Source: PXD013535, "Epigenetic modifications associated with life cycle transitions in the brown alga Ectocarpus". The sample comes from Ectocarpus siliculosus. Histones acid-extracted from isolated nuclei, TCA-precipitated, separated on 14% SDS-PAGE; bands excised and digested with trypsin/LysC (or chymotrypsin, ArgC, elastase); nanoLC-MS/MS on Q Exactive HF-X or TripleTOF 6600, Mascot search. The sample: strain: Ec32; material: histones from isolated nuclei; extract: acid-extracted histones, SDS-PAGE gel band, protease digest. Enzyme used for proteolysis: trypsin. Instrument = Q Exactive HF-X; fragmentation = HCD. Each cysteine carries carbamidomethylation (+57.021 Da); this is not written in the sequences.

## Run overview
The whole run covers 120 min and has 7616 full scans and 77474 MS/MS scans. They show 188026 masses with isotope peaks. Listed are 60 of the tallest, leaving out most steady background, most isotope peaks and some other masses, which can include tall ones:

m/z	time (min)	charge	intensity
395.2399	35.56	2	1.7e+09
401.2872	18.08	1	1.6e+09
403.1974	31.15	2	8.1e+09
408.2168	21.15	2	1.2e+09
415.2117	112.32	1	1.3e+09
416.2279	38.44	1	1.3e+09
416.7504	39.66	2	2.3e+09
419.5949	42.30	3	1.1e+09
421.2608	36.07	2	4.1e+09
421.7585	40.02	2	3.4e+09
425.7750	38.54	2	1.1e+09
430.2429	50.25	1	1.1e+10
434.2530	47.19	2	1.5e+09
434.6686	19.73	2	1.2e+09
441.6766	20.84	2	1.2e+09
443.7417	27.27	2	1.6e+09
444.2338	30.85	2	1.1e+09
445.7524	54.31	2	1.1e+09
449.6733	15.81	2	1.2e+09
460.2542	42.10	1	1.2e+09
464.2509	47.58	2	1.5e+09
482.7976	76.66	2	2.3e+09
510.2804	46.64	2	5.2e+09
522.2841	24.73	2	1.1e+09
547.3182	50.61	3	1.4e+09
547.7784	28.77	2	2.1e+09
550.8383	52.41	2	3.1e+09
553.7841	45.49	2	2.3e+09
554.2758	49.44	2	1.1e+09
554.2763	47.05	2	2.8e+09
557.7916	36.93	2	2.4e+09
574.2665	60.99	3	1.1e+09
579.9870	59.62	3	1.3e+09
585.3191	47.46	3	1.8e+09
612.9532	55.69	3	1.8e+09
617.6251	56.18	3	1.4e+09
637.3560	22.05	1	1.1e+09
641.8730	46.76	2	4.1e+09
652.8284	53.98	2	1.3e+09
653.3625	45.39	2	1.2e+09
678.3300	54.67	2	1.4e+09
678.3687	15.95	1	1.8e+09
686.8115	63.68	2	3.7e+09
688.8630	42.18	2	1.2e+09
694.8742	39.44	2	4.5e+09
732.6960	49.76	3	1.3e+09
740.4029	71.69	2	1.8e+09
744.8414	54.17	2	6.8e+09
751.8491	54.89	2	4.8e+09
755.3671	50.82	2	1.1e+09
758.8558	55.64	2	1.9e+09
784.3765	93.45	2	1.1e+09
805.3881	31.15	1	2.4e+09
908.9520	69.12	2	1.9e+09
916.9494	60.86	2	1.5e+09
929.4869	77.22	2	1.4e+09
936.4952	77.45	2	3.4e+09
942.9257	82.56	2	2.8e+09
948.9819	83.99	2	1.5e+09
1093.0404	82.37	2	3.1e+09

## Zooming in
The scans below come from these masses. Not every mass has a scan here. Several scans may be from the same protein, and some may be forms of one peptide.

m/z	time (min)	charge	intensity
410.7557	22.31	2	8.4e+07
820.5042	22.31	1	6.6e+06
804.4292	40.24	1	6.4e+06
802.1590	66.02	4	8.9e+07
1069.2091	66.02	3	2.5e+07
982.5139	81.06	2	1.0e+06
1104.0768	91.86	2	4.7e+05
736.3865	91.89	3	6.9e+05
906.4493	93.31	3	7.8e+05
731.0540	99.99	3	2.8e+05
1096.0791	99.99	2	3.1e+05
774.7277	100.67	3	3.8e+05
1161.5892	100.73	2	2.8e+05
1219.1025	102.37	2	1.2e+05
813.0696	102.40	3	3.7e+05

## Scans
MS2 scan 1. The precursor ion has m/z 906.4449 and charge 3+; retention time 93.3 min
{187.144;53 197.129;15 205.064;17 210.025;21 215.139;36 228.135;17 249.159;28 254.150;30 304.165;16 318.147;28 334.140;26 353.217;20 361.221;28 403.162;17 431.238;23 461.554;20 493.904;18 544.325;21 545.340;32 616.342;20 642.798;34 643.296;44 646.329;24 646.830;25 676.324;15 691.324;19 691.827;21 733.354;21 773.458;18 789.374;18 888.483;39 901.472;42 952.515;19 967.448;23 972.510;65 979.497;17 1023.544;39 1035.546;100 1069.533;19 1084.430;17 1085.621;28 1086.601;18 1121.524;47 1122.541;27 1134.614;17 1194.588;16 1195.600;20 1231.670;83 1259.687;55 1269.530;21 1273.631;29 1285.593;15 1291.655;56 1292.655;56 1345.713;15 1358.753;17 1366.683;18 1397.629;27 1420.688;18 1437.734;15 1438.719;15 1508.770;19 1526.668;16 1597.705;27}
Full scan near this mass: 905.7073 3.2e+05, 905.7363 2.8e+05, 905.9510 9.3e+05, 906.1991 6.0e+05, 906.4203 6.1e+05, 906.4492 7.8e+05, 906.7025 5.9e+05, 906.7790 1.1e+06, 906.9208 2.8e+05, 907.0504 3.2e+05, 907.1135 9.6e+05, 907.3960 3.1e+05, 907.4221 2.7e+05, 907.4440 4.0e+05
Peptide call: SMTTFGEPTSVAYNPVFDEVAISVR
Reliability: 90%
Protein: Alkaline phosphatase (Esi_0016_0048, D7FLI4)
Assignments: 1035.546 y9 | 1231.670 y11 | 888.483 y8 | 545.340 y5 | 361.221 y3 | 334.140 internal-FGE | 616.342 y11++ | 1508.770 y13 | 773.458 y7 | 1134.614 y10 | 403.162 b4-H2O | 1345.713 y12

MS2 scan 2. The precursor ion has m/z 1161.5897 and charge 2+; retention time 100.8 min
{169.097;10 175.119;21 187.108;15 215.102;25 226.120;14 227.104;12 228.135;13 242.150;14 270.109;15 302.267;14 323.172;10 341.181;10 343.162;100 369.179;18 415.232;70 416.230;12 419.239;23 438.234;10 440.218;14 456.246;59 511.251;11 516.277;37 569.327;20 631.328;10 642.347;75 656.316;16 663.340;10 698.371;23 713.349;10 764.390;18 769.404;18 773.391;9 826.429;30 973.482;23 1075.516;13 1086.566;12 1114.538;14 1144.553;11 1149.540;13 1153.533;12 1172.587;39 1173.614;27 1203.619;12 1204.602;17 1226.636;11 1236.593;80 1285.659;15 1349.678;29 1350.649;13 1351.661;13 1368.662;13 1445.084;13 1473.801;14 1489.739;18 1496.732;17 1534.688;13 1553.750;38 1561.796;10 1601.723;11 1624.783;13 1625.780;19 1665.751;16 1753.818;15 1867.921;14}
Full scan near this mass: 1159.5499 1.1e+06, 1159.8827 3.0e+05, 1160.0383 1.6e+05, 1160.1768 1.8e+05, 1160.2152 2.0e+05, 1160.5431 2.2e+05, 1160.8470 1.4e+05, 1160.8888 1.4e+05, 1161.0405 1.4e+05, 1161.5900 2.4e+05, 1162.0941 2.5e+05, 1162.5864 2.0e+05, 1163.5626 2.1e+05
Peptide call: DVQILEAGFLPDM(+15.99)ITFTPNGK
Reliability: 95%
Protein: Alkaline phosphatase (Esi_0016_0048, D7FLI4)
Assignments: 343.162 b3 | 1236.593 y11 | 415.232 y4 | 456.246 b4 | 1172.587 y11-CH4SO | 1553.750 y14 | 516.277 y5 | 826.429 b8 | 1349.678 y12 | 215.102 b2 | 973.482 b9 | 698.371 b6 | 569.327 b5 | 1625.780 y15 13C | 769.404 b7 | 764.390 y7 | 1496.732 y13 | 1753.818 y16 | 187.108 a2 | 242.150 internal-QI | 1624.783 y15 | 228.135 internal-VQ | 1086.566 b10 | 663.340 y6 | 438.234 b4-H2O

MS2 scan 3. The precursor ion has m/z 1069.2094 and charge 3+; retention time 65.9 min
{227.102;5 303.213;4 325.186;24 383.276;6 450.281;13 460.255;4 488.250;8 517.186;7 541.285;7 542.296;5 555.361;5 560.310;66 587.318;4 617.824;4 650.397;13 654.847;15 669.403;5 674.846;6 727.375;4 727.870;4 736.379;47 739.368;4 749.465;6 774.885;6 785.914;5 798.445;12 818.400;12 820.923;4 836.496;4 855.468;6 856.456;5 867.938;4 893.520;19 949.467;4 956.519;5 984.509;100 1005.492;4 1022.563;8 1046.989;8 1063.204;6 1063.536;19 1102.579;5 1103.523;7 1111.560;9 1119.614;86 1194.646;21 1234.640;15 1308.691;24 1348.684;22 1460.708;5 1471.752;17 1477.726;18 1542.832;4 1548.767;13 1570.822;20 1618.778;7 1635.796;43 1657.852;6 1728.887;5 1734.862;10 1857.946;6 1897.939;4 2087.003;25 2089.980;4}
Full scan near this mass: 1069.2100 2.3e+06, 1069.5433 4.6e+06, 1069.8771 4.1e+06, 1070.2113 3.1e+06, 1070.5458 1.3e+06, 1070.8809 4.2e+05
Peptide call: RILTANEGEPLNYVSAENDPEGSVSIFKR
Reliability: 99%
Protein: Alkaline phosphatase (Esi_0016_0048, D7FLI4)
Assignments: 984.509 b9 | 1119.614 y10 | 560.310 y10++ | 736.379 b13++ | 1635.796 y15 | 2087.003 b19 | 325.186 internal-PLN | 1308.691 b12 | 1348.684 y12 | 1194.646 b11 | 1570.822 b14 | 893.520 y8 | 1063.536 precursor-NH3+++ | 1477.726 y13 | 1471.752 b13 | 654.847 b12++ | 1234.640 y11 | 650.397 y5 | 1548.767 y14 | 450.281 y3 | 818.400 y15++ | 798.445 b7 | 1734.862 y16 | 1111.560 y20++ | 1022.563 y9 | 488.250 internal-PLNY | 541.285 b10++ | 1618.778 y15-NH3 | 774.885 y14++ | 383.276 b3 | 855.468 b8 | 1857.946 b17 | 1063.204 precursor-H2O+++ | 1657.852 b15 | 749.465 y6 | 674.846 y12++ | 669.403 b6 | 785.914 b14++ | 1728.887 b16 | 227.102 internal-EP | 1102.579 y10-NH3 | 956.519 a9 | 555.361 b5 | 1460.708 y13-NH3 | 617.824 y11++ | 739.368 y13++ | 1542.832 a14 | 727.870 b13-NH3++ | 820.923 b15-NH3++ | 587.318 internal-PLNYV | 303.213 y2 | 836.496 y7 | 867.938 y16++ | 949.467 y17++ | 727.375 b13-H2O++ | 1897.939 y17

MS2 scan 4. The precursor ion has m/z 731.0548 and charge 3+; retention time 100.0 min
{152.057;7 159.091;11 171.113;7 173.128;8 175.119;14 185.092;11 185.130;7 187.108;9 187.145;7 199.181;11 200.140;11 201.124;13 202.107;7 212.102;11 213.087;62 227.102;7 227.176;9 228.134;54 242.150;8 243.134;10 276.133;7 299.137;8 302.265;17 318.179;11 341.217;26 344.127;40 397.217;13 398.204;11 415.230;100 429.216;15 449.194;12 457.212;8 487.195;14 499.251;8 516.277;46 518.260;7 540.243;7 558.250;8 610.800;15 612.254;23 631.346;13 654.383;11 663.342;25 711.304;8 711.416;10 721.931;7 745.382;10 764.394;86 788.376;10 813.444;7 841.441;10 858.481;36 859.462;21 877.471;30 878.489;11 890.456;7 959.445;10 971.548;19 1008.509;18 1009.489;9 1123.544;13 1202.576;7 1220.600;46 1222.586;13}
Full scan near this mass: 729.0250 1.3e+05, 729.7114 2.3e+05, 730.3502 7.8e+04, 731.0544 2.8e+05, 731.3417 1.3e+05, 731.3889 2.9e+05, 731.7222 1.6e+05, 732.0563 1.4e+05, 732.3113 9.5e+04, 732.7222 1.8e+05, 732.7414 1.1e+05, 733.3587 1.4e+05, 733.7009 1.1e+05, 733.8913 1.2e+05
Compared with scan 2, this peptide measures about 131.02 Da lighter. Shared peaks include scan 2's y4, y5, y6 and y7.
Peptide call: VQILEAGFLPDMITFTPNGK
Reliability: 99%
Protein: Alkaline phosphatase (Esi_0016_0048, D7FLI4)
Assignments: 415.230 y4 | 764.394 y7 | 213.087 internal-PD | 228.134 b2 | 1220.600 y11 | 516.277 y5 | 344.127 internal-PDM | 858.481 b8 | 877.471 y8 | 341.217 b3 | 663.342 y6 | 859.462 y8-H2O | 971.548 b9 | 1008.509 y9 | 610.800 y11++ | 397.217 y4-H2O | 1123.544 y10 | 185.092 internal-PD-CO | 398.204 y4-NH3 | 654.383 b6 | 199.181 internal-IL-CO | 200.140 a2 | 212.102 internal-PN | 318.179 y3 | 711.416 b7 | 243.134 internal-LE | 841.441 b8-NH3 | 227.176 internal-IL | 187.108 y2-NH3 | 499.251 y5-NH3 | 242.150 internal-QI | 457.212 internal-LPDM | 1202.576 y11-H2O | 276.133 internal-AGF

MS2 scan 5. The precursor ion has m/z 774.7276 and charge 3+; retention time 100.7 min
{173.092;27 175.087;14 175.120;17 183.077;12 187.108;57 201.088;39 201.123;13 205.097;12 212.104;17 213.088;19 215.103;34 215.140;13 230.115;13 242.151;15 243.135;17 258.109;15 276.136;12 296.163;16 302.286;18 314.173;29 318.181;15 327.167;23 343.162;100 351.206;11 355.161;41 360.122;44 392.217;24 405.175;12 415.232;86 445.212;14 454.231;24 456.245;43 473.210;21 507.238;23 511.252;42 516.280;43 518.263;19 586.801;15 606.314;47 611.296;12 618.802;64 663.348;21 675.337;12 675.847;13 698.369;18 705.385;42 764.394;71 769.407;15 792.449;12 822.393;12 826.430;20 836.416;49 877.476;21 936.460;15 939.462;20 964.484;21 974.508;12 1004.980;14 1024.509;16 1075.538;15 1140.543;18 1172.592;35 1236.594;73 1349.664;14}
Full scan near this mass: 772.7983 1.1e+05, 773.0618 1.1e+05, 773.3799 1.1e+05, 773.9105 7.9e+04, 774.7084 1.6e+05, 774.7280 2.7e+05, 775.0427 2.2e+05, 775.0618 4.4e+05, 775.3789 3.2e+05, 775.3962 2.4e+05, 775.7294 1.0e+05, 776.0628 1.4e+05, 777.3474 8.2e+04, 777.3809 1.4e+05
The same neutral mass as scan 2, in a different charge state and at about the same time. Shared peaks include scan 2's b7, b8, y4, y5, y6, y7, y11 and y12.
Peptide call: DVQILEAGFLPDM(+15.99)ITFTPNGK
Reliability: 98%
Protein: Alkaline phosphatase (Esi_0016_0048, D7FLI4)
Assignments: 343.162 b3 | 415.232 y4 | 1236.594 y11 | 764.394 y7 | 618.802 y11++ | 187.108 a2 | 360.122 internal-PDM(+15.99) | 516.280 y5 | 456.245 b4 | 201.088 internal-EA | 1172.592 y11-CH4SO | 215.103 b2 | 314.173 internal-LEA | 173.092 internal-EA-CO | 663.348 y6 | 473.210 internal-LPDM(+15.99) | 877.476 y8 | 826.430 b8 | 213.088 internal-PD | 698.369 b6 | 243.135 internal-LE | 212.104 internal-PN | 1024.509 y9 | 296.163 internal-LEA-H2O | 586.801 y11-CH4SO++ | 1075.538 y10-CH4SO | 258.109 internal-EAG | 242.151 internal-QI | 318.181 y3 | 769.407 b7 | 1349.664 y12 | 215.140 internal-IT | 276.136 internal-AGF | 205.097 internal-GF | 405.175 internal-EAGF | 183.077 internal-EA-H2O | 675.337 y12++

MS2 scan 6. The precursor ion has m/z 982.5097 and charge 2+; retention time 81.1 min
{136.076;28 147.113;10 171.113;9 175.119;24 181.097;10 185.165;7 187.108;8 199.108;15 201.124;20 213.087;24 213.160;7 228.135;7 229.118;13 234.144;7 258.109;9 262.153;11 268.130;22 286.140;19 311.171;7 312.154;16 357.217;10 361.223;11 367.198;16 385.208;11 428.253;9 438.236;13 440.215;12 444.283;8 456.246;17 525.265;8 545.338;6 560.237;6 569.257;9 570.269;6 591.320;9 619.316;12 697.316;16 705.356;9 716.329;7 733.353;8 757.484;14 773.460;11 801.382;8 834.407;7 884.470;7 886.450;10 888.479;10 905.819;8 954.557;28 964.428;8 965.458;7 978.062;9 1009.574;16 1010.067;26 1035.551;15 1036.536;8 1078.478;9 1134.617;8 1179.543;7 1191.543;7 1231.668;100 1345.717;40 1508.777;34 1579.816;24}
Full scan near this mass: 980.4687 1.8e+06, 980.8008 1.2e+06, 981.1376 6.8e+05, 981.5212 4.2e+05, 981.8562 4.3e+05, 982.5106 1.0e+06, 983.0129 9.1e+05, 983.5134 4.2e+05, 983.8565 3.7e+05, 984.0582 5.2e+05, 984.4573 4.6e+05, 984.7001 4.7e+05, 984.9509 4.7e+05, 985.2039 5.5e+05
Relative to scan 1, the neutral mass is about 753.31 Da lighter. Recurring here: scan 1's y5, y7, y8, y9, y10, y11, y12 and y13.
Peptide call: PTSVAYNPVFDEVAISVR
Reliability: 99%
Protein: Alkaline phosphatase (Esi_0016_0048, D7FLI4)
Assignments: 1231.668 y11 | 1345.717 y12 | 1508.777 y13 | 136.076 imm Y | 1579.816 y14 | 175.119 y1 | 268.130 b3-H2O | 201.124 internal-IS | 286.140 b3 | 456.246 b5 | 367.198 b4-H2O | 199.108 b2 | 1035.551 y9 | 229.118 internal-EV | 438.236 b5-H2O | 619.316 b6 | 773.460 y7 | 385.208 b4 | 361.223 y3 | 357.217 a4 | 888.479 y8 | 181.097 b2-H2O | 171.113 a2 | 705.356 a7 | 428.253 a5 | 1134.617 y10 | 733.353 b7 | 187.108 internal-SV | 311.171 internal-NPV | 716.329 b7-NH3 | 545.338 y5

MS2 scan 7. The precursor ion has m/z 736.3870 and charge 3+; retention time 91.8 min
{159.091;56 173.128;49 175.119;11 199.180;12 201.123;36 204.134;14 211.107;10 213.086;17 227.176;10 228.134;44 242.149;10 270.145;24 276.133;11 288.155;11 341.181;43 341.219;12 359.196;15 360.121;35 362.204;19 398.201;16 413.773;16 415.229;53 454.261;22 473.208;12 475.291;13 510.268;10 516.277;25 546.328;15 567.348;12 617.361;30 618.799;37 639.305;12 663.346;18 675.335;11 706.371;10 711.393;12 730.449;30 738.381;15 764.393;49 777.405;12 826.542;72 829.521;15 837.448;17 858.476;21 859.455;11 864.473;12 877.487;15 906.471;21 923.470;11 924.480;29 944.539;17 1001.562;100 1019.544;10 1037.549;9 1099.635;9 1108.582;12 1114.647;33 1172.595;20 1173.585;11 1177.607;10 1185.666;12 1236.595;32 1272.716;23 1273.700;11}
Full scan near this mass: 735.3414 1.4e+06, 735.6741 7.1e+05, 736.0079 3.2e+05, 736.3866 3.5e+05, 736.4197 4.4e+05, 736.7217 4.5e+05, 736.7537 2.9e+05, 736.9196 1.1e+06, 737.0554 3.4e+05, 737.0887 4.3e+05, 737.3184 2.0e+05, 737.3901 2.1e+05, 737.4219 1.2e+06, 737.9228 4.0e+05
Compared with scan 4, this peptide measures about 16.00 Da heavier. The peaks in common include scan 4's b2, b3, b8, y4, y5, y6, y7 and y8. Moved by the same mass, divided by the ion's charge: scan 4's y11 to 1236.595, y11++ to 618.799.
Peptide call: VQILEAGFLPDM(+15.99)ITFTPNGK
Reliability: 95%
Protein: Alkaline phosphatase (Esi_0016_0048, D7FLI4)
Assignments: 415.229 y4 | 764.393 y7 | 228.134 b2 | 618.799 y11++ | 360.121 internal-PDM(+15.99) | 1236.595 y11 | 516.277 y5 | 858.476 b8 | 1172.595 y11-CH4SO | 663.346 y6 | 398.201 y4-NH3 | 877.487 y8 | 204.134 y2 | 341.219 b3 | 711.393 b7 | 473.208 internal-LPDM(+15.99) | 675.335 y12++ | 276.133 internal-AGF | 859.455 y8-H2O | 211.107 b2-NH3

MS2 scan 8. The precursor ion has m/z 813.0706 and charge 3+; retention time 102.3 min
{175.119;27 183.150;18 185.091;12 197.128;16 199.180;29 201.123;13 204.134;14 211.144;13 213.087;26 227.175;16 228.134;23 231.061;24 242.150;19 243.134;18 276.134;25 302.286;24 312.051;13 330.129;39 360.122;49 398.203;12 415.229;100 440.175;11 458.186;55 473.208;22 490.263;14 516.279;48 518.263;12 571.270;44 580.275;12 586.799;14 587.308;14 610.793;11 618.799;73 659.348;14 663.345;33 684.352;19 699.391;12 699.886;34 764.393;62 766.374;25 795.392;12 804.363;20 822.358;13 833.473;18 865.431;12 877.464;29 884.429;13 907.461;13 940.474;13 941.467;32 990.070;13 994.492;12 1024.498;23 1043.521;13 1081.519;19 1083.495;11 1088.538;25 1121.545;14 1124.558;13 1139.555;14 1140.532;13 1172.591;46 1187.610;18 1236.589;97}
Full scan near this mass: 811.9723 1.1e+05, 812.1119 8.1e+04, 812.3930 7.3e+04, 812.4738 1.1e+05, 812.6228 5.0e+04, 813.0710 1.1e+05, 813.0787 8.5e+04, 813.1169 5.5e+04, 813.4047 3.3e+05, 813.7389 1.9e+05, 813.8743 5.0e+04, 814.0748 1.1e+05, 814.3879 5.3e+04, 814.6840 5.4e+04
Compared with scan 2, this peptide measures about 115.03 Da heavier. Shared peaks include scan 2's y4, y5, y6, y7 and y11. Shifted by that mass: scan 2's b2 to 330.129 (b3 here), b3 to 458.186 (b4 here), b4 to 571.270 (b5 here), b5 to 684.352 (b6 here), b7 to 884.429 (b8 here).
Peptide call: DDVQILEAGFLPDM(+15.99)ITFTPNGK
Reliability: 98%
Protein: Alkaline phosphatase (Esi_0016_0048, D7FLI4)
Assignments: 415.229 y4 | 1236.589 y11 | 618.799 y11++ | 764.393 y7 | 458.186 b4 | 360.122 internal-PDM(+15.99) | 516.279 y5 | 1172.591 y11-CH4SO | 571.270 b5 | 330.129 b3 | 663.345 y6 | 941.467 b9 | 877.464 y8 | 199.180 internal-IL-CO | 213.087 internal-PD | 276.134 internal-AGF | 1088.538 b10 | 231.061 b2 | 1024.498 y9 | 228.134 internal-VQ | 473.208 internal-LPDM(+15.99) | 242.150 internal-QI | 684.352 b6 | 183.150 internal-LP-CO | 243.134 internal-LE | 227.175 internal-IL | 1121.545 y10-H2O | 204.134 y2 | 1139.555 y10 | 586.799 y11-CH4SO++ | 884.429 b8 | 211.144 internal-LP | 185.091 internal-PD-CO | 795.392 b7-H2O | 398.203 y4-NH3 | 440.175 b4-H2O

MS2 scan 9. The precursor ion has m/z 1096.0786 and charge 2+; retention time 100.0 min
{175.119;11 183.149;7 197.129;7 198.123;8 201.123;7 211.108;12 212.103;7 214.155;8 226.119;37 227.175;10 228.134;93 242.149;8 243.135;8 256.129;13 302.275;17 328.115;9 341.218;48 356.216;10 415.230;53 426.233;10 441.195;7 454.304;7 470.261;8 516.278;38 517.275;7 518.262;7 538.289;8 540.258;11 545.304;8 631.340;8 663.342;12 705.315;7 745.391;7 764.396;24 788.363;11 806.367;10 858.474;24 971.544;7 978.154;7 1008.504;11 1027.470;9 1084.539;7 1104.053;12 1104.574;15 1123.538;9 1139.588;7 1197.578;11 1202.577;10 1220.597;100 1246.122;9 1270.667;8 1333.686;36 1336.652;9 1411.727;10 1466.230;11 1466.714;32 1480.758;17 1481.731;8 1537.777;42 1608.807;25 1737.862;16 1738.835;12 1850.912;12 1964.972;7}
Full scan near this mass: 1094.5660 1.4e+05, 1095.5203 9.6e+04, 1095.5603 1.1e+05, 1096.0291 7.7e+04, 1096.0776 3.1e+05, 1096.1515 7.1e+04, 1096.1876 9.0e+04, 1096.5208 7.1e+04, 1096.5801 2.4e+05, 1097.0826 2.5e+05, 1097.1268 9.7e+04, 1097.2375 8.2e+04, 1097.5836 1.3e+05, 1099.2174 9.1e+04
The same neutral mass as scan 4, in a different charge state and at about the same time. Recurring here: scan 4's b9, y4, y5, y6, y7, y9, y10 and y11.
Peptide call: VQILEAGFLPDMITFTPNGK
Reliability: 99%
Protein: Alkaline phosphatase (Esi_0016_0048, D7FLI4)
Assignments: 1220.597 y11 | 228.134 b2 | 415.230 y4 | 341.218 b3 | 1537.777 y14 | 516.278 y5 | 1333.686 y12 | 1608.807 y15 | 764.396 y7 | 858.474 b8 | 1480.758 y13 | 1737.862 y16 | 211.108 b2-NH3 | 663.342 y6 | 1850.912 y17 | 1008.504 y9 | 1202.577 y11-H2O | 227.175 internal-IL | 356.216 internal-ILE | 1123.538 y10 | 214.155 internal-QI-CO | 243.135 internal-LE | 242.149 internal-QI | 454.304 b4 | 212.103 internal-PN | 971.544 b9

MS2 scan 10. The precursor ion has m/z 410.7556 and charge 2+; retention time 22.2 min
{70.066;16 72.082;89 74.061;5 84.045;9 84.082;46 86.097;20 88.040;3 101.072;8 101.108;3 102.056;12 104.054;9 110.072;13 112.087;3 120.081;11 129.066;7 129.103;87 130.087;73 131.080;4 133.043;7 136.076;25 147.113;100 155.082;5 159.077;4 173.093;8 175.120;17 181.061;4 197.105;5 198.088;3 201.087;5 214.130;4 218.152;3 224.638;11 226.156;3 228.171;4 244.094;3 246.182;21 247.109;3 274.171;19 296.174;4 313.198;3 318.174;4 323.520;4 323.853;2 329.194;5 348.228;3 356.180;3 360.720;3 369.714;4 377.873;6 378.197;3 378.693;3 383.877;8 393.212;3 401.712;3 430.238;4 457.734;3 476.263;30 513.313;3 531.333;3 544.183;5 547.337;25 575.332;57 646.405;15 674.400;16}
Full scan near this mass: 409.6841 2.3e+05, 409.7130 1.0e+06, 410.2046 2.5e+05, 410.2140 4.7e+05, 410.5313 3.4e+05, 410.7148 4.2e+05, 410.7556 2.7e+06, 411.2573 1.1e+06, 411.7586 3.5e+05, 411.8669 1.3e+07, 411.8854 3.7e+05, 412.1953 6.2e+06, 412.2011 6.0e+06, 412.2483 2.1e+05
Peptide call: GRVYVVK
Reliability: 98%
Protein: Alkaline phosphatase (Esi_0016_0048, D7FLI4)
Assignments: 147.113 y1 | 72.082 imm V | 129.103 y1-H2O | 130.087 y1-NH3 | 575.332 b5 | 84.082 imm K-NH3 | 476.263 b4 | 136.076 imm Y | 547.337 a5 | 246.182 y2 | 674.400 b6 | 646.405 a6 | 197.105 b2-NH3 | 329.194 b6-NH3++ | 228.171 y2-H2O | 214.130 b2 | 296.174 b3-NH3 | 313.198 b3 | 101.108 imm K | 112.087 imm R-NH3

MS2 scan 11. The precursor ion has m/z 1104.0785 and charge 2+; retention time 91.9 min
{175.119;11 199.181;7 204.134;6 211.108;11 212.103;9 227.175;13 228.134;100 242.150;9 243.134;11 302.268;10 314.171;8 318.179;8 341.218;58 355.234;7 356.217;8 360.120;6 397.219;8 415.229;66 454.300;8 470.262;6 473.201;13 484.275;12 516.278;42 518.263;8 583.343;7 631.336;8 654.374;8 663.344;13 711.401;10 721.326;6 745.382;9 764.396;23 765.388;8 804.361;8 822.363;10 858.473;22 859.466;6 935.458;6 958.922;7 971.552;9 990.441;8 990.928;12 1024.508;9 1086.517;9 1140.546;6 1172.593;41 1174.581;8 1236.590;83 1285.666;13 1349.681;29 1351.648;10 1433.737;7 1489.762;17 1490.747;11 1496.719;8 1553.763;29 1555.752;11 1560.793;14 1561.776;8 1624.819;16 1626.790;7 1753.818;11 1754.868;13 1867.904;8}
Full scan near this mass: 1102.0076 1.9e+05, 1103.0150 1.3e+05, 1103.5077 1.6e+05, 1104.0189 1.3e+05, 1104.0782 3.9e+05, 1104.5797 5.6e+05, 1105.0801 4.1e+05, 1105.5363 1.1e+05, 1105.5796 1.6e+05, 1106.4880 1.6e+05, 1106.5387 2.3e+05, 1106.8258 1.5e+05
The same neutral mass as scan 7, in a different charge state and at about the same time. The peaks in common include scan 7's b7, b8, y2, y4, y5, y6, y7 and y11.
Peptide call: VQILEAGFLPDM(+15.99)ITFTPNGK
Reliability: 99%
Protein: Alkaline phosphatase (Esi_0016_0048, D7FLI4)
Assignments: 228.134 b2 | 1236.590 y11 | 415.229 y4 | 341.218 b3 | 516.278 y5 | 1172.593 y11-CH4SO | 1553.763 y14 | 1349.681 y12 | 764.396 y7 | 858.473 b8 | 1489.762 y14-CH4SO | 1624.819 y15 | 1560.793 y15-CH4SO | 663.344 y6 | 227.175 internal-IL | 484.275 internal-QILE | 243.134 internal-LE | 211.108 b2-NH3 | 1753.818 y16 | 711.401 b7 | 242.150 internal-QI | 971.552 b9 | 1024.508 y9 | 212.103 internal-PN | 454.300 b4 | 356.217 internal-ILE | 314.171 internal-LEA | 654.374 b6 | 318.179 y3 | 397.219 y4-H2O | 583.343 b5 | 199.181 internal-IL-CO | 355.234 internal-QIL | 360.120 internal-PDM(+15.99) | 204.134 y2 | 859.466 y8-H2O | 721.326 internal-PDM(+15.99)ITF

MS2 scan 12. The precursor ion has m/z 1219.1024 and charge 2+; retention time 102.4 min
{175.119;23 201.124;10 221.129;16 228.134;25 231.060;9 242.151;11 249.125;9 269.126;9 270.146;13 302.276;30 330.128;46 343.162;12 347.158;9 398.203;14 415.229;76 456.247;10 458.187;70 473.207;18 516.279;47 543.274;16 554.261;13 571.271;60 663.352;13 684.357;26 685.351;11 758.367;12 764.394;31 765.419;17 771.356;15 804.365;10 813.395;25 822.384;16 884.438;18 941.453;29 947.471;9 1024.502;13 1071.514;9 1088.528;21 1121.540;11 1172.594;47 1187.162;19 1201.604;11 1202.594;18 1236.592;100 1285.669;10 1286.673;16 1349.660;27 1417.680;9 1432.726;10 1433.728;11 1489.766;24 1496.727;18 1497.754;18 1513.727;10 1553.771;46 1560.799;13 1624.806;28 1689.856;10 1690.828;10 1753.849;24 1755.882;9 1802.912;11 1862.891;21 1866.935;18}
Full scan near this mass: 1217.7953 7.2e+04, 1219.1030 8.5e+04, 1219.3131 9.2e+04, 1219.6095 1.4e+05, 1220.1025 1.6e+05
Same neutral mass as scan 8, at another charge and at about the same time. The peaks in common include that scan's b9, b10, y4, y5, y6, y7, y9 and y11.
Peptide call: DDVQILEAGFLPDM(+15.99)ITFTPNGK
Reliability: 99%
Protein: Alkaline phosphatase (Esi_0016_0048, D7FLI4)
Assignments: 1236.592 y11 | 415.229 y4 | 458.187 b4 | 571.271 b5 | 516.279 y5 | 1172.594 y11-CH4SO | 1553.771 y14 | 330.128 b3 | 764.394 y7 | 941.453 b9 | 1624.806 y15 | 1349.660 y12 | 684.357 b6 | 228.134 internal-VQ | 813.395 b7 | 1753.849 y16 | 1489.766 y14-CH4SO | 1088.528 b10 | 884.438 b8 | 473.207 internal-LPDM(+15.99) | 1866.935 y17 | 1496.727 y13 | 543.274 a5 | 221.129 internal-TF-CO | 398.203 y4-NH3 | 663.352 y6 | 1560.799 y15-CH4SO | 1024.502 y9 | 343.162 internal-DVQ | 1201.604 b11 | 1121.540 y10-H2O | 242.151 internal-QI | 456.247 internal-DVQI | 1689.856 y16-CH4SO | 1285.669 y12-CH4SO | 269.126 internal-PNG | 1071.514 b10-NH3 | 249.125 internal-TF | 231.060 b2

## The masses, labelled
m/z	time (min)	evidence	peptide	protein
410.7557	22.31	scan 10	GRVYVVK	Alkaline phosphatase (D7FLI4)
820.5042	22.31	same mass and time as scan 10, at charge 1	GRVYVVK	Alkaline phosphatase (D7FLI4)
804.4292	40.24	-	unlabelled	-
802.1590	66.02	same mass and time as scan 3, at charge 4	RILTANEGEPLNYVSAENDPEGSVSIFKR	Alkaline phosphatase (D7FLI4)
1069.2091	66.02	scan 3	RILTANEGEPLNYVSAENDPEGSVSIFKR	Alkaline phosphatase (D7FLI4)
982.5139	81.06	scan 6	PTSVAYNPVFDEVAISVR	Alkaline phosphatase (D7FLI4)
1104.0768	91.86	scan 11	VQILEAGFLPDM(+15.99)ITFTPNGK	Alkaline phosphatase (D7FLI4)
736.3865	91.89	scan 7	VQILEAGFLPDM(+15.99)ITFTPNGK	Alkaline phosphatase (D7FLI4)
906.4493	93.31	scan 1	SMTTFGEPTSVAYNPVFDEVAISVR	Alkaline phosphatase (D7FLI4)
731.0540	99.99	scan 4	VQILEAGFLPDMITFTPNGK	Alkaline phosphatase (D7FLI4)
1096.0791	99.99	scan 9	VQILEAGFLPDMITFTPNGK	Alkaline phosphatase (D7FLI4)
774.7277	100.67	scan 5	DVQILEAGFLPDM(+15.99)ITFTPNGK	Alkaline phosphatase (D7FLI4)
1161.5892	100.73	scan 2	DVQILEAGFLPDM(+15.99)ITFTPNGK	Alkaline phosphatase (D7FLI4)
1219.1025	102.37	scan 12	DDVQILEAGFLPDM(+15.99)ITFTPNGK	Alkaline phosphatase (D7FLI4)
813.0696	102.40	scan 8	DDVQILEAGFLPDM(+15.99)ITFTPNGK	Alkaline phosphatase (D7FLI4)

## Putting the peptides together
- Scans 1, 2, 3, 4, 5, 6, 7, 8, 9, 10, 11 and 12: 7 peptides of Alkaline phosphatase (Esi_0016_0048, D7FLI4). These scans cover residues 55-79, 87-93 and 106-156 of its 503 residues.